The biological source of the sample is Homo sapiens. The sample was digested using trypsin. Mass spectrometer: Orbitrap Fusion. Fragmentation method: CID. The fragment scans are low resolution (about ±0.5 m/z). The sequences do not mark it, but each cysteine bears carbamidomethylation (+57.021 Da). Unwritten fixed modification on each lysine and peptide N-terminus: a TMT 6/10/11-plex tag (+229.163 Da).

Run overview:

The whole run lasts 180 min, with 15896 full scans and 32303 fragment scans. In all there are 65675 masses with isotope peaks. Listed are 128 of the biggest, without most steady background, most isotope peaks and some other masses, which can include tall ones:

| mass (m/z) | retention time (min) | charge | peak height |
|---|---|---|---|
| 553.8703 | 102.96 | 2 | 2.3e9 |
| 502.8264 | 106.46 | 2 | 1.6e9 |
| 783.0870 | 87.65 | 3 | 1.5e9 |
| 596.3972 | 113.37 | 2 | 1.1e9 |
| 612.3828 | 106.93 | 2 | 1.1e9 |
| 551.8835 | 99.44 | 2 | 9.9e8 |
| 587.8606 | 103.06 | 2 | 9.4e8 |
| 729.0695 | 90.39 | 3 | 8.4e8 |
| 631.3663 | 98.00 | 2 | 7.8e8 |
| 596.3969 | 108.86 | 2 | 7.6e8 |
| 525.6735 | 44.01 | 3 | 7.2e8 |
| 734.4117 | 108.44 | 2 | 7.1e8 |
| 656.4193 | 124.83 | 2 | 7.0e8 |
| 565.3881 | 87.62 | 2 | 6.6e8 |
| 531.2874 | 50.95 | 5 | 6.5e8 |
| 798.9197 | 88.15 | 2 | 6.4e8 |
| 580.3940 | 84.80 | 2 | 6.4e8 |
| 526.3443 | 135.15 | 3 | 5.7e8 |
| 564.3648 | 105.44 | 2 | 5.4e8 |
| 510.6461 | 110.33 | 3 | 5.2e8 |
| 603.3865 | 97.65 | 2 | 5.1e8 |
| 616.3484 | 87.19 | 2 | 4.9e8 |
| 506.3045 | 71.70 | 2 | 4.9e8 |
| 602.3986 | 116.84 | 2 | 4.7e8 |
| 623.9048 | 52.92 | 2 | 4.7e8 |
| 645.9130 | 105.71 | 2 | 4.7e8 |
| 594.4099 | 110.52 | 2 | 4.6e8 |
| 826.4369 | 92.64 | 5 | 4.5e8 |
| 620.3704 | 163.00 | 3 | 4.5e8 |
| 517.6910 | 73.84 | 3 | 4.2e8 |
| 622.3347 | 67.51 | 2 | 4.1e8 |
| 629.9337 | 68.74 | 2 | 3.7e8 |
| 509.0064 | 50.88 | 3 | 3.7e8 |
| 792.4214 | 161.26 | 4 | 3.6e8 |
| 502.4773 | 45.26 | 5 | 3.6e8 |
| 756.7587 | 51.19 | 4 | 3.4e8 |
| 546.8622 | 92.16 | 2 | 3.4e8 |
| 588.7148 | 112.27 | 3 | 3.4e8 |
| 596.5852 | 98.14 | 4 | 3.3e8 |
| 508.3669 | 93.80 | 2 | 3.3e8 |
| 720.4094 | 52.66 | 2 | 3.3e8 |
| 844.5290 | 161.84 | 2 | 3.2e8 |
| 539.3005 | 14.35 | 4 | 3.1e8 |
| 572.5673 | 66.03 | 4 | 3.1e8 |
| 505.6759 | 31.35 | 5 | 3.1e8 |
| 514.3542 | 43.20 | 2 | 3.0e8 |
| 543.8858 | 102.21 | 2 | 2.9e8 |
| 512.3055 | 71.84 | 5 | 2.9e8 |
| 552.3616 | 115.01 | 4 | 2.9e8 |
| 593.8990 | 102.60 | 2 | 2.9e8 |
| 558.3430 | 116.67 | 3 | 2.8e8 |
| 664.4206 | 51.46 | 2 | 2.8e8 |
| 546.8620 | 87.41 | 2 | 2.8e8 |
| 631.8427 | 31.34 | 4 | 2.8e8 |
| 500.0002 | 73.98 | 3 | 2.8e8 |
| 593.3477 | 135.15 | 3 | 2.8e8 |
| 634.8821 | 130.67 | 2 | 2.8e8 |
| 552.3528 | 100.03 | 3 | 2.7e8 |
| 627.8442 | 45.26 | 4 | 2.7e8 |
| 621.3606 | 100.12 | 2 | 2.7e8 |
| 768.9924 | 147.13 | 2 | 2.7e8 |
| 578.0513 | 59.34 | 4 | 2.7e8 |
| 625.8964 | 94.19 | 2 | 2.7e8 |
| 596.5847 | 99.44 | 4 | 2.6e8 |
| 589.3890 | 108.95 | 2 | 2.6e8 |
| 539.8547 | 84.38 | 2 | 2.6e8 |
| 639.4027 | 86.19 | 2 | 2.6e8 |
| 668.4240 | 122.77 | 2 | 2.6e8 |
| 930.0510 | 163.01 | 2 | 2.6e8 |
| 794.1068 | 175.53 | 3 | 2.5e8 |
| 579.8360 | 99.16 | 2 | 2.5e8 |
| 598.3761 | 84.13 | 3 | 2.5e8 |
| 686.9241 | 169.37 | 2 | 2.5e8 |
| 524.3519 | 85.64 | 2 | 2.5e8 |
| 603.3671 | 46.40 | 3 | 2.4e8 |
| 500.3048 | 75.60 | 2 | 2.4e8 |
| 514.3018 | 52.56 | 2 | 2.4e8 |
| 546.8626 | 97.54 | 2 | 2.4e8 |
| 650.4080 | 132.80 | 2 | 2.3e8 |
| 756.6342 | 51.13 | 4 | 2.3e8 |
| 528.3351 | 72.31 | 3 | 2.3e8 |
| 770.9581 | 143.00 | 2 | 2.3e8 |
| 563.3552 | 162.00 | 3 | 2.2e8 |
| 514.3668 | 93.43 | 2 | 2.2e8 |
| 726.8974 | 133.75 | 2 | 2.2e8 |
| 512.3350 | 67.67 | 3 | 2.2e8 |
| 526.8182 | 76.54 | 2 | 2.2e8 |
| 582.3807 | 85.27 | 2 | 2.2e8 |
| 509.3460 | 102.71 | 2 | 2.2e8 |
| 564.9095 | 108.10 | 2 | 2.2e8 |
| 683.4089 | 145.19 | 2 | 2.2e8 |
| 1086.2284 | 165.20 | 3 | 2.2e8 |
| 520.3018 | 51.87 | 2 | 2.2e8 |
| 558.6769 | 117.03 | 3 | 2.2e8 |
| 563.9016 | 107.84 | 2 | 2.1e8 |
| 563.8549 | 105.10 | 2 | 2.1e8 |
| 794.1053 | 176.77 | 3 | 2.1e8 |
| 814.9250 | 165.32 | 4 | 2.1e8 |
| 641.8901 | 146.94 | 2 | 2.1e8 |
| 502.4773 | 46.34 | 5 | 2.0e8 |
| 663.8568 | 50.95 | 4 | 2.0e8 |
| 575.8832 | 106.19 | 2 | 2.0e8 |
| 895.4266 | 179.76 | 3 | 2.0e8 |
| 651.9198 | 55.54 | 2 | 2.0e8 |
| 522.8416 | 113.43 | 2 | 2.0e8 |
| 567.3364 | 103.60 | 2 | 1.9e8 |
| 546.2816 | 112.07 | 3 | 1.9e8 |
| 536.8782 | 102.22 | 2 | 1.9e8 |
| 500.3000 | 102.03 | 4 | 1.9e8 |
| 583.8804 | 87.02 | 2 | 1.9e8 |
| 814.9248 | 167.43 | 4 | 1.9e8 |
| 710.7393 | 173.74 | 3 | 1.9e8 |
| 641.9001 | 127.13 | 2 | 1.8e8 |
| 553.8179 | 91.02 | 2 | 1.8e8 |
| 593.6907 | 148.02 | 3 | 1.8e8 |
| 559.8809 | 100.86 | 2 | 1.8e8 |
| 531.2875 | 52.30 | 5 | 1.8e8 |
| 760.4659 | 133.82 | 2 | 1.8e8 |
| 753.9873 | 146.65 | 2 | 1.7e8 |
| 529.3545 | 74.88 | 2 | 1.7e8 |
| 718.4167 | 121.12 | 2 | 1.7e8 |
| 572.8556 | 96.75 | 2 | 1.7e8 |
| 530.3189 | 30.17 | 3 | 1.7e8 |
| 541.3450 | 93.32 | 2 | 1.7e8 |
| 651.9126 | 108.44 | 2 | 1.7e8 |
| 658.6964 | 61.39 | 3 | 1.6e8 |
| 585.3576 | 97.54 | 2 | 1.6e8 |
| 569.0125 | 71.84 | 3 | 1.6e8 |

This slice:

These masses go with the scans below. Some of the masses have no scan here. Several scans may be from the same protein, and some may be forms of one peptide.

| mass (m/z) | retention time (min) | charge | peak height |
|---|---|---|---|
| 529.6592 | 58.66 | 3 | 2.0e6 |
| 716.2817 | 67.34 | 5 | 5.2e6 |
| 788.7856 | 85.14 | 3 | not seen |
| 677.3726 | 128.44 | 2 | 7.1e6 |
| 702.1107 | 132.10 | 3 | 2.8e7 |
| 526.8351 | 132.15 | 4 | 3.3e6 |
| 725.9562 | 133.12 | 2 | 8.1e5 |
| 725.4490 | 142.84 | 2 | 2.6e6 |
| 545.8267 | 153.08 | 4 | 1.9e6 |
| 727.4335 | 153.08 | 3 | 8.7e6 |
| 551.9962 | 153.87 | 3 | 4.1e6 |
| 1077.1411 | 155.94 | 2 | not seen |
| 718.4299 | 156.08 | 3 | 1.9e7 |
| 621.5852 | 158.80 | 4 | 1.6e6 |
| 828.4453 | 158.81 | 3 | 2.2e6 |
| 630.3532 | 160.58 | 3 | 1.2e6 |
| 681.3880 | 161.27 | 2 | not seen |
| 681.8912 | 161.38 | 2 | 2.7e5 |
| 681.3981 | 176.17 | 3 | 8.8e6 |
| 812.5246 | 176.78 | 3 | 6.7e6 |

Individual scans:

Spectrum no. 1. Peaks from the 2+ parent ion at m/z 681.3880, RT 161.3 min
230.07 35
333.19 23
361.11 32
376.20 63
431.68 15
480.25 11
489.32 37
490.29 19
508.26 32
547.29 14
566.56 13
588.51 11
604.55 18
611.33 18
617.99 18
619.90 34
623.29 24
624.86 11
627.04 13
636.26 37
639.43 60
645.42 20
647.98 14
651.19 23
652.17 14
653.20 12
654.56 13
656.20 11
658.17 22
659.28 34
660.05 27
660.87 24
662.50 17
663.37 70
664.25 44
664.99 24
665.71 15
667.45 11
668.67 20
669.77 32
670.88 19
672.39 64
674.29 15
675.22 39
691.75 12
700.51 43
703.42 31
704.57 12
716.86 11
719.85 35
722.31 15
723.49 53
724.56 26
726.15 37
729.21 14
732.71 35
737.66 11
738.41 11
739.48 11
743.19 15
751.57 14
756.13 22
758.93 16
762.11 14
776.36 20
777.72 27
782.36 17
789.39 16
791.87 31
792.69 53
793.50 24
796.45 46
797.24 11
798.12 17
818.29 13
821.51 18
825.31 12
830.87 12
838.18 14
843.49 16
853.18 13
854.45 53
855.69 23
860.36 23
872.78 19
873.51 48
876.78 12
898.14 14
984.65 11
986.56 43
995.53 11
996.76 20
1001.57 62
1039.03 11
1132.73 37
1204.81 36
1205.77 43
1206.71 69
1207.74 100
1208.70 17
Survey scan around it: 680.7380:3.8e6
Putative peptide: MFMSFLK [99%]
Fragment ions: 672.39 is p-H2O++; 376.20 is y1+; 1001.57 is y6+; 639.43 is b3+; 723.49 is y4+; 854.45 is y5+; 873.51 is b5+; 986.56 is b6+; 726.15 is b4+; 636.26 is y3+; 489.32 is y2+; 508.26 is b2+; 361.11 is b1+; 724.56 is y4+ 13C; 333.19 is a1+; 611.33 is a3+; 480.25 is a2+

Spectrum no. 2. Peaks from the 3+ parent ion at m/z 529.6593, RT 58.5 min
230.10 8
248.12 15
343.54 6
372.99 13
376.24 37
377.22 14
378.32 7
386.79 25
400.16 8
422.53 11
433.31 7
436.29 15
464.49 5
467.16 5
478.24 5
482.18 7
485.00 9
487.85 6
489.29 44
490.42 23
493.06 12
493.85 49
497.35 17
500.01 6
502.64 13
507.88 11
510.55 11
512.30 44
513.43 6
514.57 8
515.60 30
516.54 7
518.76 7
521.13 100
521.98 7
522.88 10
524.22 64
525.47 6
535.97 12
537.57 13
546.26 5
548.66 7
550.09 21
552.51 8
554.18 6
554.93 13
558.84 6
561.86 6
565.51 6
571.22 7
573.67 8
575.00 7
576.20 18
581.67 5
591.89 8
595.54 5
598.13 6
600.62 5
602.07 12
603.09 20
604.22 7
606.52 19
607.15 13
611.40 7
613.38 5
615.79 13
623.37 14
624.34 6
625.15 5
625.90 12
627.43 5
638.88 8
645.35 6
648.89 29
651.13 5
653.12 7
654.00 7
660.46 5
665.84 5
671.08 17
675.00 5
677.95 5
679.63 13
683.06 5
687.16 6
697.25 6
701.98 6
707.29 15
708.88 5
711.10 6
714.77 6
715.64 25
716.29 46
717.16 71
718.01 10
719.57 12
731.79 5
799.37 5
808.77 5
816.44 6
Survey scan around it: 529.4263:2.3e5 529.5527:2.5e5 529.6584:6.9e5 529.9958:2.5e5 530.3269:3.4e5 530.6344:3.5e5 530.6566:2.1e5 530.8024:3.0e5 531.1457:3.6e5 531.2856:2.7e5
Putative peptide: REQEVNILK [60%] / anything else [40%]
Fragment ions: 716.29 is y4+; 489.29 is y2+; 376.24 is y1+; 386.79 is b4++; 550.09 is b7++; 606.52 is b8++; 497.35 is b2-H2O+; 436.29 is b5++; 377.22 is y1+ 13C

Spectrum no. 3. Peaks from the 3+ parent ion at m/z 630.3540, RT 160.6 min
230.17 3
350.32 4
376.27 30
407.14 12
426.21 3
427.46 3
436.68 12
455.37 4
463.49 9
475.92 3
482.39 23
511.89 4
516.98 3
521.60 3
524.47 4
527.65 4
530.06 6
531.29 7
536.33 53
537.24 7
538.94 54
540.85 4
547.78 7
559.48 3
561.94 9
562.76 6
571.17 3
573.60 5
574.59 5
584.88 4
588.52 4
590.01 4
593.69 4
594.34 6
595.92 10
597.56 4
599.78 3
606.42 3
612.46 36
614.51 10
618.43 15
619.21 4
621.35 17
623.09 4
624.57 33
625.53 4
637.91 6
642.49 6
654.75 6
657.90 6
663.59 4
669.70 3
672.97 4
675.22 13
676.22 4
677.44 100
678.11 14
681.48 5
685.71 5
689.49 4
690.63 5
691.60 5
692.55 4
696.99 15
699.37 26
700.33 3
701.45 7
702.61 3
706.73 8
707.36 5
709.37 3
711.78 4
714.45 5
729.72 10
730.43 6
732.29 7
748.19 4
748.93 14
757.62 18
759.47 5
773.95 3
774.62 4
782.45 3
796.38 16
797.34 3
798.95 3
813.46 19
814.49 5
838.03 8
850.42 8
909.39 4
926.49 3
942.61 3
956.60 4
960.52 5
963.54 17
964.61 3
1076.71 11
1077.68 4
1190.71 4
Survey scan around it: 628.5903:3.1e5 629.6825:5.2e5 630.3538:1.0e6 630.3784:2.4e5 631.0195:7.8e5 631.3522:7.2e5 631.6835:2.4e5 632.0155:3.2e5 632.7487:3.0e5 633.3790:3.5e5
Putative peptide: LLAYCLLNYCK [99%]
Fragment ions: 677.44 is b9++; 538.94 is b7++; 536.33 is y2+; 624.57 is p-H2O+++; 376.27 is y1+; 699.37 is y3+; 482.39 is b6++; 813.46 is y4+; 757.62 is b10++; 963.54 is b6+; 796.38 is y4-NH3+; 407.14 is y4++; 1076.71 is b7+; 595.92 is b8++; 850.42 is b5+; 537.24 is y2+ 13C; 814.49 is y4+ 13C; 1077.68 is b7+ 13C; 1190.71 is b8+; 964.61 is b6+ 13C; 926.49 is y5+; 773.95 is y10++; 797.34 is y4-NH3+ 13C; 700.33 is y3+ 13C

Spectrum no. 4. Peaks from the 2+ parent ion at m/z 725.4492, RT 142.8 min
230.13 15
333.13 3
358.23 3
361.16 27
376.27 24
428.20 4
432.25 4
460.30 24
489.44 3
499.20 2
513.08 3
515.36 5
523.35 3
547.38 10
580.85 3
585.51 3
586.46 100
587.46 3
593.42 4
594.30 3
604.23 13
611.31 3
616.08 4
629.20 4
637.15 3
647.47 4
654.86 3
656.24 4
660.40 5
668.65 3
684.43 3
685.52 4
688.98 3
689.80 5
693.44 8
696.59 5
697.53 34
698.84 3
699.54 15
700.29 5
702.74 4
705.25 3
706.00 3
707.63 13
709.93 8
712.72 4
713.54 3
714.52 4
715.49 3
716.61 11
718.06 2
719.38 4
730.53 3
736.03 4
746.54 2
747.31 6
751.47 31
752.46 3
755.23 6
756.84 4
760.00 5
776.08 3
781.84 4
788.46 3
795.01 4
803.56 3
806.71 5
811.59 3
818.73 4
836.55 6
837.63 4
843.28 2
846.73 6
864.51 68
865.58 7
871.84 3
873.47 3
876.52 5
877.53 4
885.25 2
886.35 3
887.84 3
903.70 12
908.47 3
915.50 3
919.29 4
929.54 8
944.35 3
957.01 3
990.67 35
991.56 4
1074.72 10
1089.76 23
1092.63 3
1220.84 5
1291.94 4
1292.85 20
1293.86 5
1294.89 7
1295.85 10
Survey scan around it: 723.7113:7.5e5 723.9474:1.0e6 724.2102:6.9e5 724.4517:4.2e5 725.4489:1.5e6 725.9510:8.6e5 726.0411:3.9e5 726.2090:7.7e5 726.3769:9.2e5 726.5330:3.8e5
Putative peptide: MVSGFIPLK [99%]
Fragment ions: 586.46 is y3+; 864.51 is b6+; 990.67 is y7+; 751.47 is b5+; 361.16 is b1+; 460.30 is b2+; 376.27 is y1+; 1089.76 is y8+; 699.54 is y4+; 604.23 is b4+; 903.70 is y6+; 716.61 is p-H2O++; 1074.72 is b8+; 547.38 is b3+; 865.58 is b6+ 13C; 836.55 is a6+; 991.56 is y7+ 13C; 432.25 is a2+; 752.46 is b5+ 13C; 587.46 is y3+ 13C; 489.44 is y2+

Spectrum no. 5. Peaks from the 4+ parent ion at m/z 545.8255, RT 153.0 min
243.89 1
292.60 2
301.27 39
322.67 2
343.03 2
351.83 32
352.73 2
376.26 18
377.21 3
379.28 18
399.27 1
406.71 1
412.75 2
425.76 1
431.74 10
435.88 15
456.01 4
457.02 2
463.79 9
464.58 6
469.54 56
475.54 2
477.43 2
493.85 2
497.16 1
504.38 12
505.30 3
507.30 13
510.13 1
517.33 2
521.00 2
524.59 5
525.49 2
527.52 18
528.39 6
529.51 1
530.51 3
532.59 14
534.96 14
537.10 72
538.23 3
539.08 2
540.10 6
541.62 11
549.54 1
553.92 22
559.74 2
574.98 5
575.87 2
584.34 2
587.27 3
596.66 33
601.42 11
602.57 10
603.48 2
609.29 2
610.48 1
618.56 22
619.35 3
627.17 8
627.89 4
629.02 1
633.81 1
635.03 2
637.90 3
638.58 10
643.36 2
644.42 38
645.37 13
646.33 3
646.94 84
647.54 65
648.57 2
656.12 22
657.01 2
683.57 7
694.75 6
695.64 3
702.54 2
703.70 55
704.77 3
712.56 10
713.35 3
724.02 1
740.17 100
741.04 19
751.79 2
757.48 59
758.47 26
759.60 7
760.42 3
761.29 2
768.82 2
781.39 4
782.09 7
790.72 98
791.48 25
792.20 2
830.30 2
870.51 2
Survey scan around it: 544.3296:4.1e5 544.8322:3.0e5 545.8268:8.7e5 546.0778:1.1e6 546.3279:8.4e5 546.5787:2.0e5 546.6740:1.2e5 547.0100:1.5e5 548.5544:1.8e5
Putative peptide: WEVLIGSTHILTPQK [99%]
Fragment ions: 740.17 is b11++; 790.72 is b12++; 757.48 is b4+; 301.27 is y3++; 644.42 is b3+; 351.83 is y4++; 758.47 is b4+ 13C; 656.12 is y10++; 376.26 is y1+; 645.37 is b3+ 13C; 504.38 is y2+; 541.62 is p-H2O++++; 601.42 is y3+; 712.56 is y11++; 683.57 is b10++; 505.30 is y2+ 13C; 377.21 is y1+ 13C; 870.51 is b5+; 702.54 is y4+

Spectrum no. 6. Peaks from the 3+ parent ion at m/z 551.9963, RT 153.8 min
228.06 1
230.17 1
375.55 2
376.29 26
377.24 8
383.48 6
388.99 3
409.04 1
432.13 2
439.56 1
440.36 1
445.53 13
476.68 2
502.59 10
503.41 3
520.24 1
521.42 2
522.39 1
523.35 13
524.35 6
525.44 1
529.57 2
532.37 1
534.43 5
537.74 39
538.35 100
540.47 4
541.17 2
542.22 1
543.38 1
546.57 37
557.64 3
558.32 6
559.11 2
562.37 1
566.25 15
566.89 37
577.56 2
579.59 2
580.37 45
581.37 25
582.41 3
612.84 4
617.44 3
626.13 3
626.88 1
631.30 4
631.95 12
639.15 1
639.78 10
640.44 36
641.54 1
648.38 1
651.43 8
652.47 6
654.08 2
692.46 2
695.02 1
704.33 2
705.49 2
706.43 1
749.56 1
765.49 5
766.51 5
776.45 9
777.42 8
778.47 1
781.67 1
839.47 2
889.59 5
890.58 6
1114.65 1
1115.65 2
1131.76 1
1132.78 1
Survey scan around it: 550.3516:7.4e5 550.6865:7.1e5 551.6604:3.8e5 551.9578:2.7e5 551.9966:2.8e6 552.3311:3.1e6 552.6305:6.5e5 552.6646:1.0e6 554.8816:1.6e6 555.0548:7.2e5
Putative peptide: not identified

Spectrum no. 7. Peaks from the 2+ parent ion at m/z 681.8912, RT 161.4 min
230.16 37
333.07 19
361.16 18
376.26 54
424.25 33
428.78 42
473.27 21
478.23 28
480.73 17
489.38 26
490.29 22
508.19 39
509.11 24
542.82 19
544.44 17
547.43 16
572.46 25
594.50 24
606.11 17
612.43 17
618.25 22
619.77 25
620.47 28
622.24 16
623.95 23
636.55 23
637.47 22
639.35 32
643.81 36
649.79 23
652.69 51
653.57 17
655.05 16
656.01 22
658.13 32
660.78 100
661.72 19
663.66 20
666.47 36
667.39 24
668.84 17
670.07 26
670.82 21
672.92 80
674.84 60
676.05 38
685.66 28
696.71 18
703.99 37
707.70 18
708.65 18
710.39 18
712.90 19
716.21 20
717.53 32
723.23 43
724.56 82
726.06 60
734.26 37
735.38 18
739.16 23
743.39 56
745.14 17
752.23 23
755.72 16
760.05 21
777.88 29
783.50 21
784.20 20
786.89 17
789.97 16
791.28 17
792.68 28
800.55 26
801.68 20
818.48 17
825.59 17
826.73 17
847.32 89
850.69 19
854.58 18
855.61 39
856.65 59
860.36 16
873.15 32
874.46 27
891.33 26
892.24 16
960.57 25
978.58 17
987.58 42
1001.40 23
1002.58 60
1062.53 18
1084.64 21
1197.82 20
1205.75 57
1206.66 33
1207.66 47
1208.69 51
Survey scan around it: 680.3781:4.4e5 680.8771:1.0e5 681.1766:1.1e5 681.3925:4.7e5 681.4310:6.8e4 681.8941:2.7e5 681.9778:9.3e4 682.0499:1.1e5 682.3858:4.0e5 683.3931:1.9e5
Putative peptide: MFMSFLK as its M+1 isotope [75%] / anything else [25%]
Fragment ions: 726.06 is b4+; 376.26 is y1+; 723.23 is y4+; 508.19 is b2+; 639.35 is b3+; 873.15 is b5+; 489.38 is y2+; 1001.40 is y6+; 618.25 is y3-H2O+; 333.07 is a1+; 361.16 is b1+

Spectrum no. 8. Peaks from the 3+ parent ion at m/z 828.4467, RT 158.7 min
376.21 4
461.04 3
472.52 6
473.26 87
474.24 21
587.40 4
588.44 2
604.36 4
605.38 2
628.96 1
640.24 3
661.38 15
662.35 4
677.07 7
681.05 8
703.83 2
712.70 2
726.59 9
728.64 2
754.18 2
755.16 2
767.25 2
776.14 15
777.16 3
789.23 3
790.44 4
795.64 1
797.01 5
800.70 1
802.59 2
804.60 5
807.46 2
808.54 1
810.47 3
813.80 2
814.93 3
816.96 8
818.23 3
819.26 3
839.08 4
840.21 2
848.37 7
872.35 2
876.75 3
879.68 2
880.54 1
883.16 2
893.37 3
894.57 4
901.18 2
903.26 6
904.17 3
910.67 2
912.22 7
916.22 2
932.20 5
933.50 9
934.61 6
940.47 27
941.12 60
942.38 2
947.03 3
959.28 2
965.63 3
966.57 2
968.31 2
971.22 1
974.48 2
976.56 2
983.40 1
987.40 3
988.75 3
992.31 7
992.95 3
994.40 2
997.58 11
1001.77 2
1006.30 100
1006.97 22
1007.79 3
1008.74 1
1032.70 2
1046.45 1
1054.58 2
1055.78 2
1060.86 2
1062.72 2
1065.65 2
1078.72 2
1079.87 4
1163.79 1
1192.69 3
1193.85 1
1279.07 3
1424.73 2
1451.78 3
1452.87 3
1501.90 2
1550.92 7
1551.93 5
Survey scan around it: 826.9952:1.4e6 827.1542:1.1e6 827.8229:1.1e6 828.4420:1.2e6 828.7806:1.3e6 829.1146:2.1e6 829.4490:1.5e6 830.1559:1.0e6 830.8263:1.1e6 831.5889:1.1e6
Putative peptide: MLISGYALNCVVGSQGMPK [99%]
Fragment ions: 1006.30 is b17++; 473.26 is y2+; 661.38 is y4+; 776.14 is b12++; 933.50 is y7+; 726.59 is b11++; 1550.92 is b12+; 934.61 is y7+ 13C; 804.60 is b13++; 1551.93 is b12+ 13C; 587.40 is b3+; 894.57 is b6+; 376.21 is y1+; 604.36 is y3+; 662.35 is y4+ 13C; 1192.69 is b9+; 1451.78 is b11+; 965.63 is b7+; 1032.70 is y8+; 1078.72 is b8+; 588.44 is b3+ 13C; 966.57 is b7+ 13C; 1193.85 is b9+ 13C

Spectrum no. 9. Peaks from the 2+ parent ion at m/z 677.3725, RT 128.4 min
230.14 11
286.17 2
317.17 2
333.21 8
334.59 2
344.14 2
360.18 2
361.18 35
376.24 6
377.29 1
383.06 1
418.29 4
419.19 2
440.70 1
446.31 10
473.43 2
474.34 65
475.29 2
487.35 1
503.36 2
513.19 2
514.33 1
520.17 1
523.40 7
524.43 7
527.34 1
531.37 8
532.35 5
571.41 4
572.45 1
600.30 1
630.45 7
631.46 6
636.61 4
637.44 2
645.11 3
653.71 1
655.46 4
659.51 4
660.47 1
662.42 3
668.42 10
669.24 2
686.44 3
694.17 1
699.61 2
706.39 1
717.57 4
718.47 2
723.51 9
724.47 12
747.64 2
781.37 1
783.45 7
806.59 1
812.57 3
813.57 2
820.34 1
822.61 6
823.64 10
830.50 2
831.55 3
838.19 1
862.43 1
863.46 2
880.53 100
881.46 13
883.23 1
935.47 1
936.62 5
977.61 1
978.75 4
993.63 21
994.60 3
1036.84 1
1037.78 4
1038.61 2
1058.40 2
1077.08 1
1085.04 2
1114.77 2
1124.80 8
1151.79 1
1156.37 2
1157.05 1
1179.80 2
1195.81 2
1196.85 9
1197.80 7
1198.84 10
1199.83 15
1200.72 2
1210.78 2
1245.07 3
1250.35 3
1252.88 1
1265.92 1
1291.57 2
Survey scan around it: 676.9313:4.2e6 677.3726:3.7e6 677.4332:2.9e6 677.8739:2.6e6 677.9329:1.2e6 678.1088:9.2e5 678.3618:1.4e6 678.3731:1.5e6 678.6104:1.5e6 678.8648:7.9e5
Putative peptide: MLPPPPMWR [85%] / anything else [15%]
Fragment ions: 880.53 is y7+; 474.34 is b2+; 361.18 is y2+ or b1+; 993.63 is y8+ or b7+; 881.46 is y7+ 13C; 446.31 is a2+; 333.21 is a1+; 783.45 is y6+; 571.41 is b3+; 686.44 is y5+; 1179.80 is b8+; 863.46 is y7-NH3+; 572.45 is b3+ 13C

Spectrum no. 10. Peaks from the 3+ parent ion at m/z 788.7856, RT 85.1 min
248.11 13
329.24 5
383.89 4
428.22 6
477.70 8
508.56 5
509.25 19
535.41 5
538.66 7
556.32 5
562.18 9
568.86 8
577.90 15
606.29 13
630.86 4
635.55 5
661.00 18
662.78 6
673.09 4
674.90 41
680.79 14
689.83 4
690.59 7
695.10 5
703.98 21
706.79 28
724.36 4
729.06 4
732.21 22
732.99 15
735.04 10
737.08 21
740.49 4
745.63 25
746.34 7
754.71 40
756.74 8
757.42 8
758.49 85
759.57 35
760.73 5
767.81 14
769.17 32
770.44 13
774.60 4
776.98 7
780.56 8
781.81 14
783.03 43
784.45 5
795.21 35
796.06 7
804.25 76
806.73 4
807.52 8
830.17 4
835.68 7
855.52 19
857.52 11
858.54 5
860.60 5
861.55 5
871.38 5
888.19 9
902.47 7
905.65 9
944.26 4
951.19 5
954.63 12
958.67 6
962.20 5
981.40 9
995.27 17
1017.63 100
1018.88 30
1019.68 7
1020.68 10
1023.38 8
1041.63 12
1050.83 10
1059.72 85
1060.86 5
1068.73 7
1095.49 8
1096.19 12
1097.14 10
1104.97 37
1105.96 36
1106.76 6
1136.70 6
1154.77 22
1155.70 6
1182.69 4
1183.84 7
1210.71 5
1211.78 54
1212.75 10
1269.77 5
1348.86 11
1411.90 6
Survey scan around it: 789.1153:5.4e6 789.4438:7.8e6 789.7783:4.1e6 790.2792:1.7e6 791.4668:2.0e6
Putative peptide: RQPCVQALSHTVPVWK [99%]
Fragment ions: 758.49 is y4+; 804.25 is b12++; 783.03 is p-H2O+++; 754.71 is b11++; 795.21 is b12-H2O++; 759.57 is y4+ 13C; 745.63 is b11-H2O++; 703.98 is b10++; 995.27 is b15++; 1041.63 is a7+; 857.52 is y5+; 562.18 is y2+; 568.86 is b13+++; 958.67 is y6+; 635.55 is b9++; 858.54 is y5+ 13C; 535.41 is b7++; 1269.77 is b9+; 740.49 is y4-H2O+

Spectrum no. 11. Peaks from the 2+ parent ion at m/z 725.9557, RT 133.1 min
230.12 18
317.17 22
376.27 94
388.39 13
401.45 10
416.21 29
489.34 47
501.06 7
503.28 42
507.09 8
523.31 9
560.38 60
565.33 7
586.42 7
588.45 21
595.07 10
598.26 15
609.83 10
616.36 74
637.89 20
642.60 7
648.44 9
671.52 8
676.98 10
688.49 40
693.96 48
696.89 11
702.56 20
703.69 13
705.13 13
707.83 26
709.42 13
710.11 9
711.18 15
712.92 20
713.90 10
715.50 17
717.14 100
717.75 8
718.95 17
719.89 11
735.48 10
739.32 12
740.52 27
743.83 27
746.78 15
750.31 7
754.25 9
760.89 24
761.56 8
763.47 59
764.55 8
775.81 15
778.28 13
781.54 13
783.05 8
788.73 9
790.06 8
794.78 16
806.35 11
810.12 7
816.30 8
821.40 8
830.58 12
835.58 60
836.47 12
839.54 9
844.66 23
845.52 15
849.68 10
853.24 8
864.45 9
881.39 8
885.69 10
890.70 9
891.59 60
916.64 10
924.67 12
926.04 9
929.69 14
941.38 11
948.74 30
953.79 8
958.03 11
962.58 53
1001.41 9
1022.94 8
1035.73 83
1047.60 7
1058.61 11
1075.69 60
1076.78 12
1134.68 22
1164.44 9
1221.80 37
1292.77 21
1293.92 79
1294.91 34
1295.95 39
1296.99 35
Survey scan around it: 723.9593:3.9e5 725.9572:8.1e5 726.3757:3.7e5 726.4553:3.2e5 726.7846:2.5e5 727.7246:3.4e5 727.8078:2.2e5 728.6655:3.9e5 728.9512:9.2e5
Putative peptide: SVSLFQALK [99%]
Fragment ions: 717.14 is p-H2O++; 376.27 is y1+; 1035.73 is y7+; 616.36 is b4+; 835.58 is y5+; 1075.69 is b8+; 560.38 is y3+; 891.59 is b6+; 763.47 is b5+; 962.58 is b7+; 489.34 is y2+; 503.28 is b3+; 688.49 is y4+; 948.74 is y6+; 416.21 is b2+; 317.17 is b1+; 1134.68 is y8+; 588.45 is a4+; 388.39 is a2+; 836.47 is y5+ 13C; 1076.78 is b8+ 13C; 1058.61 is b8-NH3+; 764.55 is b5+ 13C; 717.75 is p-NH3++; 1047.60 is a8+

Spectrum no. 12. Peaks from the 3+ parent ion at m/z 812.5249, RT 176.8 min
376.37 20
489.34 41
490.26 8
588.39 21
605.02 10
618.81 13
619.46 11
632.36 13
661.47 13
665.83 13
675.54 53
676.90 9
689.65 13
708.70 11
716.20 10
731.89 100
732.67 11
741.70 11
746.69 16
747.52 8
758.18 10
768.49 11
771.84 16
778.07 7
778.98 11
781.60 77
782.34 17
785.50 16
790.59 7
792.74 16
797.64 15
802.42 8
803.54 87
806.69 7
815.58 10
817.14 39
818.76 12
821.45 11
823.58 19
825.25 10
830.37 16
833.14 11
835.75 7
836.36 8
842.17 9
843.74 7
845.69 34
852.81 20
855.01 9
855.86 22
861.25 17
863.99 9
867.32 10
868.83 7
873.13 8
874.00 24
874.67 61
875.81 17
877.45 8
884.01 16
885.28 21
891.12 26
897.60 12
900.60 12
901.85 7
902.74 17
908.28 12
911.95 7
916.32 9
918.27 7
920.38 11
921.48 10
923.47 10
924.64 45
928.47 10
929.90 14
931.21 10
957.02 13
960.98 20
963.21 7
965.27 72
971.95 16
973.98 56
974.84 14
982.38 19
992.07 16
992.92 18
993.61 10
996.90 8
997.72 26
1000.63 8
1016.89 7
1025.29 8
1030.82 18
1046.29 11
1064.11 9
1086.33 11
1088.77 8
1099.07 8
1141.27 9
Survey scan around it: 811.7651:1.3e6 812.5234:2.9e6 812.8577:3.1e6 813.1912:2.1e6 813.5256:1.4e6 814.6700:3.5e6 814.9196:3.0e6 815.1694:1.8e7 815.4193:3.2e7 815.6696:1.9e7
Putative peptide: DLKPPNLLLVAGGTVLK [99%]
Fragment ions: 731.89 is b9++; 803.54 is y6+; 781.60 is b10++; 965.27 is b15-H2O++; 874.67 is y7+; 973.98 is b15++; 675.54 is b8++; 924.64 is b14++; 489.34 is y2+; 817.14 is b11++; 845.69 is b12++; 874.00 is b13++; 588.39 is y3+; 376.37 is y1+; 1030.82 is b16++; 875.81 is y7+ 13C; 746.69 is y5+; 689.65 is y4+; 1046.29 is y16++; 815.58 is b3+; 747.52 is y5+ 13C; 490.26 is y2+ 13C; 806.69 is p-H2O+++

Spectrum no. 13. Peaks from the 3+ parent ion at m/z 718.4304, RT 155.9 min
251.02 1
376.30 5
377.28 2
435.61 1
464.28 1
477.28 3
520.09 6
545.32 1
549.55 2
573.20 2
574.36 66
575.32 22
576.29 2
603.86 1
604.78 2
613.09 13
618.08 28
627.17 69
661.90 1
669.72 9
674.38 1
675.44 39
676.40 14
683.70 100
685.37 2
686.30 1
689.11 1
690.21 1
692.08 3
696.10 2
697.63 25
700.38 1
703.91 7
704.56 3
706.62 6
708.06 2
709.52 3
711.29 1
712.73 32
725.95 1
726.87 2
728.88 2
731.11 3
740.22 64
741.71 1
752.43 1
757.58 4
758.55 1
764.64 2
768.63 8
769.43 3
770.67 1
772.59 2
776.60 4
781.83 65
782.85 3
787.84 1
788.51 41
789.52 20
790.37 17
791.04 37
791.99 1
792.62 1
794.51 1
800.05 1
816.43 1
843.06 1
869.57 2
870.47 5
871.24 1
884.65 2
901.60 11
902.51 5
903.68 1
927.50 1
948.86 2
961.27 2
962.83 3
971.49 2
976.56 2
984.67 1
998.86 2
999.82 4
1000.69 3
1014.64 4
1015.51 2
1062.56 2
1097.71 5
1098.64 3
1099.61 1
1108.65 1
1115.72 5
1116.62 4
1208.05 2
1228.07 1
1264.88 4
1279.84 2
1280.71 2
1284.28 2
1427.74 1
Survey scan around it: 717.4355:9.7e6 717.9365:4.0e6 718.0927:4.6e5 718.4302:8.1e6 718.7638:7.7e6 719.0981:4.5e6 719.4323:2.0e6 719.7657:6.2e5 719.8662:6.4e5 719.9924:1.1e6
Putative peptide: WEVLIGSTHILTPTK [99%]
Fragment ions: 683.70 is b10++; 627.17 is b9++; 574.36 is y3+; 740.22 is b11++; 788.51 is y5+; 675.44 is y4+; 712.73 is p-H2O+++; 618.08 is b9-H2O++; 575.32 is y3+ 13C; 789.52 is y5+ 13C; 676.40 is y4+ 13C; 901.60 is y6+; 520.09 is y7++; 376.30 is y1+; 1097.71 is b8-H2O+; 870.47 is b5+; 1115.72 is b8+; 902.51 is y6+ 13C; 1014.64 is b7+; 757.58 is b4+; 1116.62 is b8+ 13C; 731.11 is b11-H2O++; 1098.64 is b8-H2O+ 13C; 477.28 is y2+; 1015.51 is b7+ 13C; 377.28 is y1+ 13C; 758.55 is b4+ 13C

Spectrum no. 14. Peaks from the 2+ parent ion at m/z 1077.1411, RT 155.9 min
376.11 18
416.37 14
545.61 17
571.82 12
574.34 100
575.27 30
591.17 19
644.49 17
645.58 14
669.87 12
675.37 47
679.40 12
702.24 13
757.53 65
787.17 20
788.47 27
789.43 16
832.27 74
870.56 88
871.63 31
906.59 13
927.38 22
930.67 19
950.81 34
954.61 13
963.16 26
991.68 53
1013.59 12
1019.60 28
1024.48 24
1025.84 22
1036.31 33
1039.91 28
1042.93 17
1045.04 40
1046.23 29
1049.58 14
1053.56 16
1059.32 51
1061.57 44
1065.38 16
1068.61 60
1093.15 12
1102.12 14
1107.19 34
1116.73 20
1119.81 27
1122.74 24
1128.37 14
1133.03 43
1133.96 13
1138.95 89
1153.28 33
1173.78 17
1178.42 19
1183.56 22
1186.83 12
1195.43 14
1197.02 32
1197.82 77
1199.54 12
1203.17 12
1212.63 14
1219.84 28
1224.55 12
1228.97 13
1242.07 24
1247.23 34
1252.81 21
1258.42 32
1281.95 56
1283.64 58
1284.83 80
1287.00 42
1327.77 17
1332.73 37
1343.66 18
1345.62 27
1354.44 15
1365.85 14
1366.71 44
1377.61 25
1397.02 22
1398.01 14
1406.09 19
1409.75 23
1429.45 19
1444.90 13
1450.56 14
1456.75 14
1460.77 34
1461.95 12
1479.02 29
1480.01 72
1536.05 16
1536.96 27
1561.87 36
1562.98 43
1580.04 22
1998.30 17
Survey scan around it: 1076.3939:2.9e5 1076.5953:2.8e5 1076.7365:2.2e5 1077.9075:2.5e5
Same neutral mass as scan 13, at another charge and at about the same time. The peaks in common include that scan's b4+, b5+, y1+, y3+, y4+ and y5+.
Putative peptide: WEVLIGSTHILTPTK [99%]
Fragment ions: 574.34 is y3+; 870.56 is b5+; 757.53 is b4+; 1283.64 is y10+; 675.37 is y4+; 1562.98 is b12-H2O+ 13C; 1561.87 is b12-H2O+; 1460.77 is b11-H2O+; 871.63 is b5+ 13C; 575.27 is y3+ 13C; 1479.02 is b11+; 788.47 is y5+; 1122.74 is y8-NH3+; 927.38 is b6+; 1397.02 is y11+; 1580.04 is b12+; 1252.81 is b9+; 376.11 is y1+; 644.49 is b3+; 789.43 is y5+ 13C; 416.37 is b1+; 1398.01 is y11+ 13C; 1365.85 is b10+; 1461.95 is b11-H2O+ 13C

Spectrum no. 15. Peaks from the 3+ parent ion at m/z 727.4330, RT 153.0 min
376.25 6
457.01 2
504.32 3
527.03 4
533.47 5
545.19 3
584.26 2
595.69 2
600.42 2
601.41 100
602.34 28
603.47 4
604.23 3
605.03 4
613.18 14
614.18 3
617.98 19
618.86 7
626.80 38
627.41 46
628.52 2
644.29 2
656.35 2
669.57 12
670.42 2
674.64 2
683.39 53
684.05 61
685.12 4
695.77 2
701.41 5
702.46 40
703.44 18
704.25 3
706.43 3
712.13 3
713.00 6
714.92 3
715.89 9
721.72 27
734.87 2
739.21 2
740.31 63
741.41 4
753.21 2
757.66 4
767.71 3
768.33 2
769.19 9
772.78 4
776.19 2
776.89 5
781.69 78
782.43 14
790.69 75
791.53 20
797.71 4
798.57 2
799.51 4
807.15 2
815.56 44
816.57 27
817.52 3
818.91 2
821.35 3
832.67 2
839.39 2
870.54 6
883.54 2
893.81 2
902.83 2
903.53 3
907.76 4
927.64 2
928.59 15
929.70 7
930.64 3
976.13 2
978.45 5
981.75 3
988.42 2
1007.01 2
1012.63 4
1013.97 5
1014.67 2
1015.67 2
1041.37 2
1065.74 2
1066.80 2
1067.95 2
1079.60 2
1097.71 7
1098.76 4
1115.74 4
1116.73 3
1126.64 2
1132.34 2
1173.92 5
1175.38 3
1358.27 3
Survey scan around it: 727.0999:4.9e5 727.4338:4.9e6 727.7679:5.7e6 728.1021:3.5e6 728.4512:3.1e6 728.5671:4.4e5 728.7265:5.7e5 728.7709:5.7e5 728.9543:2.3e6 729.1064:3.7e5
Same neutral mass as scan 5, at another charge and at about the same time. The peaks in common include that scan's b5+, b10++, b11++, b12++, y1+, y2+, y3+ and y4+.
Putative peptide: WEVLIGSTHILTPQK [99%]
Fragment ions: 601.41 is y3+; 781.69 is b12-H2O++; 790.69 is b12++; 740.31 is b11++; 683.39 is b10++; 815.56 is y5+; 702.46 is y4+; 626.80 is b9++; 602.34 is y3+ 13C; 721.72 is p-H2O+++; 816.57 is y5+ 13C; 617.98 is b9-H2O++; 703.44 is y4+ 13C; 928.59 is y6+; 769.19 is y12++; 929.70 is y6+ 13C; 870.54 is b5+; 376.25 is y1+; 533.47 is y7++; 1115.74 is b8+; 1116.73 is b8+ 13C; 545.19 is b2+; 504.32 is y2+; 644.29 is b3+; 1014.67 is b7+; 927.64 is b6+; 1065.74 is y7+

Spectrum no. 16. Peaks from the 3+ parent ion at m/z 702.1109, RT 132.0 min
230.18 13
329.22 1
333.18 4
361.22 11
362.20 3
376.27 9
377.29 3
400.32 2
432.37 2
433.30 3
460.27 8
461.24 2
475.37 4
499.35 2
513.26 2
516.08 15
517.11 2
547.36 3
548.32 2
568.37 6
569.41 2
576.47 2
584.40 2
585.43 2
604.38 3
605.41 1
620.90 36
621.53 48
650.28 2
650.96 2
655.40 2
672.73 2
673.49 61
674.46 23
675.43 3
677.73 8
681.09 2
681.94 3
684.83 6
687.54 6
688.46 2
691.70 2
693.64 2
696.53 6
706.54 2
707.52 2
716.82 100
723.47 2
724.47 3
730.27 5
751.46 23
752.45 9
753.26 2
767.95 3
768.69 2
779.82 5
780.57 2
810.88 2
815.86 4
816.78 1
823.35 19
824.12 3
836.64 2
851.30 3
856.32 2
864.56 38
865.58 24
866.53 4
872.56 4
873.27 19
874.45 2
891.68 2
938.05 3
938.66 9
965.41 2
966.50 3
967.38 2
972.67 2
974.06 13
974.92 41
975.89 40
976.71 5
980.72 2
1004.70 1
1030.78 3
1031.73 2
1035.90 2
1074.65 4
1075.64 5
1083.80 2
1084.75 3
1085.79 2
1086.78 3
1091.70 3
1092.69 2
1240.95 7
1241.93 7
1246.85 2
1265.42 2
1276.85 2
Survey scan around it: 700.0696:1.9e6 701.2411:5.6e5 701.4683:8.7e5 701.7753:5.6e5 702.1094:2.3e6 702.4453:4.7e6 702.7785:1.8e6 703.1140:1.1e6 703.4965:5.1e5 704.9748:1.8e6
Compared with scan 4, this peptide measures about 654.43 Da heavier. Recurring here: that scan's b1+, b2+, b3+, b4+, b5+, b6+, b8+ and y1+. Shifted by that mass: that scan's y3+ to 1240.95 (y7+ here).
Putative peptide: MVSGFIPLKPTVK [99%]
Fragment ions: 716.82 is b9++; 673.49 is y4+; 864.56 is b6+; 620.90 is y7++; 865.58 is b6+ 13C; 751.46 is b5+; 674.46 is y4+ 13C; 823.35 is y11++; 516.08 is y5++; 361.22 is b1+; 376.27 is y1+; 752.45 is b5+ 13C; 460.27 is b2+; 677.73 is y8++; 1240.95 is y7+; 1074.65 is b8+; 333.18 is a1+; 475.37 is y2+; 872.56 is y12++; 547.36 is b3+; 604.38 is b4+; 1030.78 is y5+; 362.20 is b1+ 13C; 377.29 is y1+ 13C; 723.47 is a5+; 432.37 is a2+; 576.47 is y3+; 1031.73 is y5+ 13C; 461.24 is b2+ 13C; 605.41 is b4+ 13C

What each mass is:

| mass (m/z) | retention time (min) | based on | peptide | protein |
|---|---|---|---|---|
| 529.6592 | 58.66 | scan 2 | REQEVNILK (uncertain) | MYH9, if the peptide is right |
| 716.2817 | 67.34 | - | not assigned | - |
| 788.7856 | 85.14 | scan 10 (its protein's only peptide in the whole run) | RQPCVQALSHTVPVWK | MEGF6 (rests on one peptide) |
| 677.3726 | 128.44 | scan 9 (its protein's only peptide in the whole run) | MLPPPPMWR | RNPS1 (rests on one peptide) |
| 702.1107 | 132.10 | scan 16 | MVSGFIPLKPTVK | A2M (or a close relative) |
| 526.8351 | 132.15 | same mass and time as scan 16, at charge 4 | MVSGFIPLKPTVK | A2M (or a close relative) |
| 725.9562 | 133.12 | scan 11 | SVSLFQALK | PLEC |
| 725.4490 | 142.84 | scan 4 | MVSGFIPLK | A2M (or a close relative) |
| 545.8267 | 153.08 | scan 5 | WEVLIGSTHILTPQK | STXBP1 |
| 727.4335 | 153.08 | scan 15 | WEVLIGSTHILTPQK | STXBP1 |
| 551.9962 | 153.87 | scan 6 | not assigned | - |
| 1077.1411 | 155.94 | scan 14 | WEVLIGSTHILTPTK | a variant or close relative of STXBP1 |
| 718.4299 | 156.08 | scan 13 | WEVLIGSTHILTPTK | a variant or close relative of STXBP1 |
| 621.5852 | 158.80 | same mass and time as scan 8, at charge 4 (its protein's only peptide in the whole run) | MLISGYALNCVVGSQGMPK | TCP1 (rests on one peptide) |
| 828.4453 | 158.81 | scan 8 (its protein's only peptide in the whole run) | MLISGYALNCVVGSQGMPK | TCP1 (rests on one peptide) |
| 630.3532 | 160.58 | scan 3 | LLAYCLLNYCK | TRRAP |
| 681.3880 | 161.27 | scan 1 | MFMSFLK | TRRAP |
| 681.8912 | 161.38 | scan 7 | MFMSFLK as its M+1 isotope (uncertain) | TRRAP, if the peptide is right |
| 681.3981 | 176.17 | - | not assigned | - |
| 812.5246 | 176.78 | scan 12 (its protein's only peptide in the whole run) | DLKPPNLLLVAGGTVLK | MAP3K7 (rests on one peptide) |

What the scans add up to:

- Scans 1 and 3: 2 peptides of Transformation/transcription domain-associated protein (TRRAP, Q9Y4A5). These scans cover residues 1587-1593 and 1695-1705 of its 3859 residues. Scan 7 may belong here too.
- Scans 4 and 16: 2 peptides of Alpha-2-macroglobulin (A2M, P01023). These scans cover residues 1385-1397 of its 1474 residues. Each could also come from a close relative.
- Scans 5, 13, 14 and 15: 2 peptides of Syntaxin-binding protein 1 (STXBP1, P61764) or of its close relatives.